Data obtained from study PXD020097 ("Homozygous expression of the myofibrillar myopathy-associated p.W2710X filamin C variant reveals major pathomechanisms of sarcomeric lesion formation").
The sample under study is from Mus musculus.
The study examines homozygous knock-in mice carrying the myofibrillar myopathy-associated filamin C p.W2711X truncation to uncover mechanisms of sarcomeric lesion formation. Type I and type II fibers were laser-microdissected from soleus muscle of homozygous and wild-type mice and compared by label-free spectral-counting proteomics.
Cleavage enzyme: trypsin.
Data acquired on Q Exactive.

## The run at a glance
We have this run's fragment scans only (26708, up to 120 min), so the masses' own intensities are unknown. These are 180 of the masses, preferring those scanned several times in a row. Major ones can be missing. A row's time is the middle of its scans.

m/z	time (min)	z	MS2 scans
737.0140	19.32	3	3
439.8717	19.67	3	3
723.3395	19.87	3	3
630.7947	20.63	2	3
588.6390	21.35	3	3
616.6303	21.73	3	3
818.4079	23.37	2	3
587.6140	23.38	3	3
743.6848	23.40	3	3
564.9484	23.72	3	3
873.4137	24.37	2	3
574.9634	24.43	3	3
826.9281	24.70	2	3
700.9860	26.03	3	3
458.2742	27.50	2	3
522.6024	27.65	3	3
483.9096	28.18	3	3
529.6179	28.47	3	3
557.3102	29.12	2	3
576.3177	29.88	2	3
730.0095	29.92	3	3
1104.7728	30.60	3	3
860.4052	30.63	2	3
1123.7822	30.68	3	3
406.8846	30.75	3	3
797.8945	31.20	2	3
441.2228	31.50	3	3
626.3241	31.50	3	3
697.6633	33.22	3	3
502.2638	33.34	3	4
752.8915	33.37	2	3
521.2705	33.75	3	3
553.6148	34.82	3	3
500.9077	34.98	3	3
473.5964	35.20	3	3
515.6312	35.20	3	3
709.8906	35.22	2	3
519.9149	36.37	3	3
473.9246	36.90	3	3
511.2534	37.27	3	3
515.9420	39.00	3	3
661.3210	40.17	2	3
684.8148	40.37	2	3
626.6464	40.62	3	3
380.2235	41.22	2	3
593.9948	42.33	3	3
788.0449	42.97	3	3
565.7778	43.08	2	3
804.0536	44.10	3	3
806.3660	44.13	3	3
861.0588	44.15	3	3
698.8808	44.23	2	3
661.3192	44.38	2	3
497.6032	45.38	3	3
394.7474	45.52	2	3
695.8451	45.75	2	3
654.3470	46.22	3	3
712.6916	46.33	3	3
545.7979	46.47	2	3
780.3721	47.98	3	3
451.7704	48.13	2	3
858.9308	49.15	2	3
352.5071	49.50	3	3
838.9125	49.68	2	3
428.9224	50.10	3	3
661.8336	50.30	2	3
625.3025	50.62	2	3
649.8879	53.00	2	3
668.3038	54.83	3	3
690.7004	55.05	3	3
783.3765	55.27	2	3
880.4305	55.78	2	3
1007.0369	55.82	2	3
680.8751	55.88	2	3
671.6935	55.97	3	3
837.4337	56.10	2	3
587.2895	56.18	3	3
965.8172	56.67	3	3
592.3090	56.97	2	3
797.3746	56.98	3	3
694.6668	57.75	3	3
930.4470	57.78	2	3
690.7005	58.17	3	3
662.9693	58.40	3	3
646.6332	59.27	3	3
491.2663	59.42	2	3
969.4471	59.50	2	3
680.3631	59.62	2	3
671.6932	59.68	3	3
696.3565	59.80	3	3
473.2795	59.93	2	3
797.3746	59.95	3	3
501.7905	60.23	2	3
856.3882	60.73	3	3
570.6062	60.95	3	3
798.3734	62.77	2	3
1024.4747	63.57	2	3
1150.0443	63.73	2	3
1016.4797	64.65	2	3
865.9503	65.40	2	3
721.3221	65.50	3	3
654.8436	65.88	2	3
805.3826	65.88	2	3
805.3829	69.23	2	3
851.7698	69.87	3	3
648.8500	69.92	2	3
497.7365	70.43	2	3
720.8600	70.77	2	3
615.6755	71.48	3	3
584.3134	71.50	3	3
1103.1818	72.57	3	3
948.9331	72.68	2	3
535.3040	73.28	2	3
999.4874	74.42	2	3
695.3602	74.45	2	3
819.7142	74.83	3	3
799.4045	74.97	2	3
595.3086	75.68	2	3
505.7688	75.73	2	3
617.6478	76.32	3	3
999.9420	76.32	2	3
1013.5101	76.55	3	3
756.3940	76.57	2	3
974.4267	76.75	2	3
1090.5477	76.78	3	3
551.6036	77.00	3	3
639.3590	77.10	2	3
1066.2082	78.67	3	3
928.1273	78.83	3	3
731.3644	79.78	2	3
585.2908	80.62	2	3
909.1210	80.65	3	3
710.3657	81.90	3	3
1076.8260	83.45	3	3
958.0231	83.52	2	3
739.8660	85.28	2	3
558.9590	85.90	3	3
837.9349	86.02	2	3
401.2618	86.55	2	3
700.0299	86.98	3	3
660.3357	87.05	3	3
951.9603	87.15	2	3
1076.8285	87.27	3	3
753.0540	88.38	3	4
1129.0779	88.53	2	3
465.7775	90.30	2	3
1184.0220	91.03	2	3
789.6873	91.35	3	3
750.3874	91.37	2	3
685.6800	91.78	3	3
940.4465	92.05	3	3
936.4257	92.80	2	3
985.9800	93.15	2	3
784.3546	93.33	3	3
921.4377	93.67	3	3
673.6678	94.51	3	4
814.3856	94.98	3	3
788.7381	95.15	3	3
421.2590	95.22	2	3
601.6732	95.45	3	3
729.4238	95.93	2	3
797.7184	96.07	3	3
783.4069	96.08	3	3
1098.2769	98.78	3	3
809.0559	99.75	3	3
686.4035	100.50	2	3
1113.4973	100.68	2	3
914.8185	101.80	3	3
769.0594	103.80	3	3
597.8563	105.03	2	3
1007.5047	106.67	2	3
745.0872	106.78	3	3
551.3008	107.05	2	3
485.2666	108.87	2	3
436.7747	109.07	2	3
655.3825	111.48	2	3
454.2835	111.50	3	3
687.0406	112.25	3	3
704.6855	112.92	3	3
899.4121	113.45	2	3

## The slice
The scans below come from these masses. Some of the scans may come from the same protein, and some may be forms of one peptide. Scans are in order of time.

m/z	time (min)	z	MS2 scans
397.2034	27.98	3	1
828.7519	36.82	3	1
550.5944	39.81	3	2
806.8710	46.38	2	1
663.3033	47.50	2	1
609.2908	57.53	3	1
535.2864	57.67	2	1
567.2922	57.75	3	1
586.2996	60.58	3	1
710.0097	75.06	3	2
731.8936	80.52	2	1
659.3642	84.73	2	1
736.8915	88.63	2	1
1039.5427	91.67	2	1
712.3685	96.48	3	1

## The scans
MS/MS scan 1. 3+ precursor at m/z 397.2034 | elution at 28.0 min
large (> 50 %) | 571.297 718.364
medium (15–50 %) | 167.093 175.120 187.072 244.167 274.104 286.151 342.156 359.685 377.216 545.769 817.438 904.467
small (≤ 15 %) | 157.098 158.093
Assigned peaks:
  175.120 y1
  377.216 y3
  571.297 y4
  286.151 y4++
  718.364 y5
  359.685 y5++
  817.438 y6
  904.467 y7
  545.769 y9++
  157.098 b2
  158.093 y1-NH3
  187.072 GE internal
  274.104 GES internal
  342.156 FH(cam) internal
Suggested sequence: VGESVFH(cam)TTR
How sure: highly likely

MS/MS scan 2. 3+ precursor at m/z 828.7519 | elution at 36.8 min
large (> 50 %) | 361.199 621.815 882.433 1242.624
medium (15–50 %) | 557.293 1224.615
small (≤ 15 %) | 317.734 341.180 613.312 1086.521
Assigned peaks: no assignments
Suggested sequence: unidentified

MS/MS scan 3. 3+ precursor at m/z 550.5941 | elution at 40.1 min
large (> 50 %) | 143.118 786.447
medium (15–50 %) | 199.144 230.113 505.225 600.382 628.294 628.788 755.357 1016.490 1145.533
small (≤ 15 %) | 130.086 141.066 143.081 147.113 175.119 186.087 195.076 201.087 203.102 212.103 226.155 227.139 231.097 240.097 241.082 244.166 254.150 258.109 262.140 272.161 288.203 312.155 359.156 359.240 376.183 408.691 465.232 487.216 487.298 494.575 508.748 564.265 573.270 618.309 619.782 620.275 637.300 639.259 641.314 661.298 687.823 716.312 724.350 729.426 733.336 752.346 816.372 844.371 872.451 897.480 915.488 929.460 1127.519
Assigned peaks: no assignments
Suggested sequence: none found

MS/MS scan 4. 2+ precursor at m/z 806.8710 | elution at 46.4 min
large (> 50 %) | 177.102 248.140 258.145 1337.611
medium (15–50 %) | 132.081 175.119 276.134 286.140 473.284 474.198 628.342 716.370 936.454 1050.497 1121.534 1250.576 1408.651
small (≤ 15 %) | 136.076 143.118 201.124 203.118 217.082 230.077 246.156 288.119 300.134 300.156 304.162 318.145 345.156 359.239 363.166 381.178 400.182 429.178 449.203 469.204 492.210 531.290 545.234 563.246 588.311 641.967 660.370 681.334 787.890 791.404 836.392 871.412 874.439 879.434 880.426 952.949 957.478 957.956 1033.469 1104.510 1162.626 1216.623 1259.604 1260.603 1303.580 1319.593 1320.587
Assigned peaks:
  175.119 y1
  246.156 y2
  359.239 y3
  473.284 y4
  588.311 y5
  716.370 y6
  879.434 y7
  936.454 y8
  1050.497 y9
  1121.534 y10
  1250.576 y11
  1337.611 y12
  1408.651 y13
  276.134 b2
  363.166 b3
  492.210 b4
  563.246 b5
  1033.469 y9-NH3
  1104.510 y10-NH3
  1319.593 y12-H2O
  1320.587 y12-NH3
  345.156 b3-H2O
  474.198 b4-H2O
  545.234 b5-H2O
  177.102 a1
  248.140 a2
  217.082 SE internal
  230.077 DN internal
  288.119 ASE internal
  136.076 immonium Y
Suggested sequence: (cam)-FASEANGYQDNIAR
How sure: more likely than not

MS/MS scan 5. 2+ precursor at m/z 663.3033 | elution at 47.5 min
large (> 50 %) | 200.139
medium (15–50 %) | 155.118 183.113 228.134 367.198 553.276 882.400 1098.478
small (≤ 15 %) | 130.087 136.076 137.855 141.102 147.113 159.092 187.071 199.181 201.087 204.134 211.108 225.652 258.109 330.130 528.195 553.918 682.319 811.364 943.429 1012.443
Assigned peaks: no assignments
Suggested sequence: no confident match

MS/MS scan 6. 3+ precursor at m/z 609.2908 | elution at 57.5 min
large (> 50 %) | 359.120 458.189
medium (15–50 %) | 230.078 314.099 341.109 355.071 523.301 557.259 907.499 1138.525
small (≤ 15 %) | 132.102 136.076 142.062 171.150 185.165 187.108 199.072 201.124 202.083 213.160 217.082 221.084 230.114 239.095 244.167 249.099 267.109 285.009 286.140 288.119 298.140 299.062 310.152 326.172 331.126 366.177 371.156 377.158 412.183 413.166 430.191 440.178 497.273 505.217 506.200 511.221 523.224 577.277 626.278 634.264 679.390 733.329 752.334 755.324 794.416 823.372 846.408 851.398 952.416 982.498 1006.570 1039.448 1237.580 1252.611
Assigned peaks:
  132.102 y1
  497.273 y4
  982.498 y8
  230.078 b2
  359.120 b3
  458.189 b4
  557.259 b5
  213.160 y2-H2O
  341.109 b3-H2O
  440.178 b4-H2O
  626.278 b6-H2O
  755.324 b7-H2O
  202.083 a2
  331.126 a3
  430.191 a4
  187.108 VS internal
  199.072 SE-H2O internal
  217.082 SE internal
  230.114 TQ internal
  249.099 HE-H2O internal
  267.109 HE internal
  286.140 GEV internal
  288.119 SEA internal
  366.177 HEV internal
  523.224 QQHE internal
Suggested sequence: (cam)-DGEVVSEATQQQHEVL
How sure: about even

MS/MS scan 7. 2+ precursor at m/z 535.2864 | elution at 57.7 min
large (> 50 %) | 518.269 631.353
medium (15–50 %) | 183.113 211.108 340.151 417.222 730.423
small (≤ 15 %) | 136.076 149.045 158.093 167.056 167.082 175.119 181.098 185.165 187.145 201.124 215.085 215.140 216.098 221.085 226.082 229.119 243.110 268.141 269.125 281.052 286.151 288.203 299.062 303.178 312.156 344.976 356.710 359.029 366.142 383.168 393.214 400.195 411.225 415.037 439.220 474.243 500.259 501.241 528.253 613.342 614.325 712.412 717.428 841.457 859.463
Assigned peaks:
  175.119 y1
  303.178 y2
  417.222 y3
  518.269 y4
  631.353 y5
  730.423 y6
  859.463 y7
  211.108 b2
  340.151 b3
  439.220 b4
  158.093 y1-NH3
  286.151 y2-NH3
  400.195 y3-NH3
  500.259 y4-H2O
  501.241 y4-NH3
  613.342 y5-H2O
  614.325 y5-NH3
  712.412 y6-H2O
  356.710 y6-H2O++
  841.457 y7-H2O
  183.113 a2
  312.156 a3
  411.225 a4
  187.145 LT-CO internal
  201.124 VE-CO internal
  215.140 LT internal
  216.098 TN internal
  229.119 VE internal
  243.110 NQ internal
Suggested sequence: (pyro)-QVEVLTNQR
How sure: almost certain

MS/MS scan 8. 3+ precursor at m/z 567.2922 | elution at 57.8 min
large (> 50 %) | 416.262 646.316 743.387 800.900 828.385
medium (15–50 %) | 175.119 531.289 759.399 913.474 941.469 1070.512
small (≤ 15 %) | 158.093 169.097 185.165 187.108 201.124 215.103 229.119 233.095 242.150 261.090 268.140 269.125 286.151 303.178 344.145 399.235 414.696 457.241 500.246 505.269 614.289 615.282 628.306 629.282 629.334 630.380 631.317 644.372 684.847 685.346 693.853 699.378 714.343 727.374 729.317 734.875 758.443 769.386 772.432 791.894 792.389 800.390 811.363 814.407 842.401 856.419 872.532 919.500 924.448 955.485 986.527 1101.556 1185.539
Assigned peaks:
  175.119 y1
  303.178 y2
  416.262 y3
  531.289 y4
  646.316 y5
  759.399 y6
  986.527 y8
  1101.556 y9
  629.334 y10++
  693.853 y11++
  743.387 y12++
  800.900 y13++
  215.103 b2
  714.343 b6
  828.385 b7
  414.696 b7++
  941.469 b8
  158.093 y1-NH3
  286.151 y2-NH3
  399.235 y3-NH3
  628.306 y5-H2O
  684.847 y11-H2O++
  685.346 y11-NH3++
  734.875 y12-NH3++
  791.894 y13-H2O++
  792.389 y13-NH3++
  811.363 b7-NH3
  924.448 b8-NH3
  187.108 a2
  800.390 a7
  913.474 a8
  201.124 VE-CO internal
  229.119 VE internal
  242.150 LQ internal
  344.145 DVE internal
  500.246 DVER internal
Suggested sequence: VDVERDNLIDDLQR
How sure: almost certain

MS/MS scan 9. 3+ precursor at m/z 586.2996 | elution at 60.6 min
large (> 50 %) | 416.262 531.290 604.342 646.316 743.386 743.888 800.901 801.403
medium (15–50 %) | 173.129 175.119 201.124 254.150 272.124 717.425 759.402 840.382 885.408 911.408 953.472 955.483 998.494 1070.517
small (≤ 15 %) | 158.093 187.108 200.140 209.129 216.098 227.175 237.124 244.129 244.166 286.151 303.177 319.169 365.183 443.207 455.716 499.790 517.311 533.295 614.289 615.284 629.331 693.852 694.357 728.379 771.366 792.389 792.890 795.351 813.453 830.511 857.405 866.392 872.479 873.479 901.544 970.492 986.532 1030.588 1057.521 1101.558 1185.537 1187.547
Relative to scan 8, the neutral mass is about 57.02 Da heavier. Shared peaks include that scan's y5, y6, y8, y9, y10++, y11++, y12++ and y13++. Shifted by that mass, divided by the ion's charge: scan 8's b2 to 272.124, b6 to 771.366, b7 to 885.408, b7++ to 443.207, b8 to 998.494.
Assigned peaks:
  175.119 y1
  303.177 y2
  416.262 y3
  531.290 y4
  646.316 y5
  759.402 y6
  872.479 y7
  986.532 y8
  1101.558 y9
  629.331 y10++
  693.852 y11++
  743.386 y12++
  800.901 y13++
  272.124 b2
  771.366 b6
  885.408 b7
  443.207 b7++
  998.494 b8
  158.093 y1-NH3
  286.151 y2-NH3
  792.389 y13-NH3++
  244.129 a2
  970.492 a8
  227.175 LI internal
  743.888 y12++ isotope
  792.890 y13-NH3++ isotope
  801.403 y13++ isotope
Suggested sequence: (cam)-VDVERDNLIDDLQR
How sure: highly likely

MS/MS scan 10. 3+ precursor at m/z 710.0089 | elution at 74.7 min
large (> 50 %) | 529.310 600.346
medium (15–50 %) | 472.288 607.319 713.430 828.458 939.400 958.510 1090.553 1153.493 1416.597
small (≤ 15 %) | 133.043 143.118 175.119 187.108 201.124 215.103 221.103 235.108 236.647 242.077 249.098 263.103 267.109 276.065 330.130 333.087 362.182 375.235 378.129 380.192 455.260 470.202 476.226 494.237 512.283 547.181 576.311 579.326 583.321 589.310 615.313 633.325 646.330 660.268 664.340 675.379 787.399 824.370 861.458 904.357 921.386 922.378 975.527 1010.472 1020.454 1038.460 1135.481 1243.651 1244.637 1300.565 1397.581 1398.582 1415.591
Assigned peaks:
  175.119 y1
  375.235 y3
  472.288 y4
  236.647 y4++
  529.310 y5
  600.346 y6
  713.430 y7
  828.458 y8
  975.527 y9
  1090.553 y10
  267.109 b2
  380.192 b3
  494.237 b4
  607.319 b5
  664.340 b6
  824.370 b7
  939.400 b8
  470.202 b8++
  1038.460 b9
  1153.493 b10
  1300.565 b11
  1415.591 b12
  455.260 y4-NH3
  512.283 y5-NH3
  583.321 y6-NH3
  249.098 b2-H2O
  362.182 b3-H2O
  476.226 b4-H2O
  589.310 b5-H2O
  646.330 b6-H2O
  921.386 b8-H2O
  922.378 b8-NH3
  1020.454 b9-H2O
  1135.481 b10-H2O
  1397.581 b12-H2O
  579.326 a5
  1010.472 a9
  187.108 DV-CO internal
  201.124 SI internal
  215.103 DV internal
  235.108 DF-CO internal
  263.103 DF internal
  276.065 C(cam)D internal
  330.130 DVD internal
  333.087 GC(cam)D internal
  378.129 DFD internal
  133.043 immonium C(cam)
  1398.582 b12-H2O isotope
  1416.597 b12 isotope
Suggested sequence: EHINLGC(cam)DVDFDIAGPSIR
How sure: almost certain

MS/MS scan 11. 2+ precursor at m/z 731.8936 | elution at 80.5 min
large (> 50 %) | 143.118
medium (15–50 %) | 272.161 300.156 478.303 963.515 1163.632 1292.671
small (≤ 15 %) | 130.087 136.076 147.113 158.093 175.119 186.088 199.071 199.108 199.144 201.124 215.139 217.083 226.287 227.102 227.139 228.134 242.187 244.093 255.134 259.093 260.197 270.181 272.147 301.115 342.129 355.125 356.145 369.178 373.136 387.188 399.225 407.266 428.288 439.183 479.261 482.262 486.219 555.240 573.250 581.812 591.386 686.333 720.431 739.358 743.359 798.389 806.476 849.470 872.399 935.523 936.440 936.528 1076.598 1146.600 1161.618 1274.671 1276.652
Assigned peaks:
  147.113 y1
  260.197 y2
  407.266 y3
  478.303 y4
  591.386 y5
  720.431 y6
  849.470 y7
  963.515 y8
  482.262 y8++
  1076.598 y9
  1163.632 y10
  1292.671 y11
  300.156 b2
  387.188 b3
  743.359 b6
  872.399 b7
  130.087 y1-NH3
  242.187 y2-H2O
  1146.600 y10-NH3
  1274.671 y11-H2O
  369.178 b3-H2O
  143.118 a1
  272.161 a2
  199.071 ES-H2O internal
  201.124 SL internal
  217.083 ES internal
  228.134 LN internal
  244.093 NE internal
  259.093 EE internal
  355.125 NEE-H2O internal
  373.136 NEE internal
  486.219 LNEE internal
Suggested sequence: (cam)-IESLNEEIAFLK
How sure: more likely than not

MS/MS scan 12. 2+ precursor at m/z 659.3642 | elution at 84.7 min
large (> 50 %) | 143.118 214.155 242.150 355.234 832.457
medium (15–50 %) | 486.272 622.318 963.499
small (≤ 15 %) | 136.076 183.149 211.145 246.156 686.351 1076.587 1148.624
Assigned peaks:
  622.318 y5
  832.457 y7
  963.499 y8
  1076.587 y9
  242.150 b2
  355.234 b3
  486.272 b4
  143.118 a1
  214.155 a2
  183.149 PL-CO internal
  211.145 PL internal
  686.351 PLFQAE internal
Suggested sequence: (cam)-IALMPLFQAEK
How sure: about even

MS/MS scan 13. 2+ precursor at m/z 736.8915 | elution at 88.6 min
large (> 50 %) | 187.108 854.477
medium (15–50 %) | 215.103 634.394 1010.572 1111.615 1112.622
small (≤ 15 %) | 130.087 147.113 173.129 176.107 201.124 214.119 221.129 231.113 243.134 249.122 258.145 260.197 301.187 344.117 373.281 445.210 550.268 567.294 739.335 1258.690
Assigned peaks:
  147.113 y1
  260.197 y2
  373.281 y3
  634.394 y6
  854.477 y8
  1010.572 y9
  1111.615 y10
  1258.690 y11
  215.103 b2
  130.087 y1-NH3
  445.210 b4-H2O
  187.108 a2
  214.119 K(fo)G internal
  221.129 FT-CO internal
  231.113 FT-H2O internal
  249.122 FT internal
  258.145 TK(fo) internal
  1112.622 y10 isotope
Suggested sequence: DVFTK(fo)GYGFGLIK
How sure: highly likely

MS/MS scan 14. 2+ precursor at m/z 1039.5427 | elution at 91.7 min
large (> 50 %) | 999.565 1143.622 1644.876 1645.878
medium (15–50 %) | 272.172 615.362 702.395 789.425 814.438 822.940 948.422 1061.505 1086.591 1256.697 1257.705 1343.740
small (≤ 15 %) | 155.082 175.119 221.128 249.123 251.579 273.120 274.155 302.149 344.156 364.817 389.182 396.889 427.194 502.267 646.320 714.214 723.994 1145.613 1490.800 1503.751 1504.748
Assigned peaks:
  175.119 y1
  272.172 y2
  615.362 y5
  702.395 y6
  789.425 y7
  999.565 y9
  1086.591 y10
  1143.622 y11
  1256.697 y12
  1343.740 y13
  1490.800 y14
  1644.876 y16
  822.940 y16++
  249.123 b2
  1061.505 b12-H2O
  221.128 a2
  155.082 PG internal
  302.149 PGF internal
  389.182 PGFS internal
  502.267 PGFSL internal
  1257.705 y12 isotope
  1645.878 y16 isotope
Suggested sequence: TFGGAPGFSLGSPLSSPVFPR
How sure: almost certain

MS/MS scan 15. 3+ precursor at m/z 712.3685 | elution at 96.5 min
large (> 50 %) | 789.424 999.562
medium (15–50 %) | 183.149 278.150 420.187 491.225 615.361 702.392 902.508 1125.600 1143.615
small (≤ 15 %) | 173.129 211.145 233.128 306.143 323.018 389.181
Assigned peaks:
  615.361 y5
  702.392 y6
  789.424 y7
  902.508 y8
  999.562 y9
  1143.615 y11
  306.143 b2
  420.187 b4
  491.225 b5
  1125.600 y11-H2O
  278.150 a2
  183.149 PL-CO internal
  211.145 PL internal
  389.181 PGFS internal
Suggested sequence: (cam)-TFGGAPGFSLGSPLSSPVFPR
How sure: about even

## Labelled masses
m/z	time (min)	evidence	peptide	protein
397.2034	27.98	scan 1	VGESVFH(cam)TTR	Ndufa13
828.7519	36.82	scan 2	no label	-
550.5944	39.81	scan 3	no label	-
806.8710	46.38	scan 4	(cam)-FASEANGYQDNIAR (uncertain)	Des, if the peptide is right
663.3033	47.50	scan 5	no label	-
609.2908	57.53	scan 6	(cam)-DGEVVSEATQQQHEVL (only a guess)	Des, if the peptide is right
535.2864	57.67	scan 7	(pyro)-QVEVLTNQR	Des
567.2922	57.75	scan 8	VDVERDNLIDDLQR	Des
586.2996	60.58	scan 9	(cam)-VDVERDNLIDDLQR	Des
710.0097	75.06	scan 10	EHINLGC(cam)DVDFDIAGPSIR	Vdac1
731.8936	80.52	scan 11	(cam)-IESLNEEIAFLK (uncertain)	Des, if the peptide is right
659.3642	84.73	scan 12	(cam)-IALMPLFQAEK (only a guess)	Ndufa13, if the peptide is right
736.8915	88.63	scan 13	DVFTK(fo)GYGFGLIK	Vdac1
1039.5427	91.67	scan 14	TFGGAPGFSLGSPLSSPVFPR	Des
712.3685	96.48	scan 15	(cam)-TFGGAPGFSLGSPLSSPVFPR (only a guess)	Des, if the peptide is right

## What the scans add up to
- Scans 7, 8, 9 and 14: 3 peptides of Desmin (Des, P31001). These scans cover residues 17-37, 164-172 and 175-188 of its 469 residues. Scans 4, 6, 11 and 15 may belong here too.
- Scans 10 and 13: 2 peptides of Non-selective voltage-gated ion channel VDAC1 (Vdac1, Q60932). These scans cover residues 29-41 and 134-152 of its 296 residues.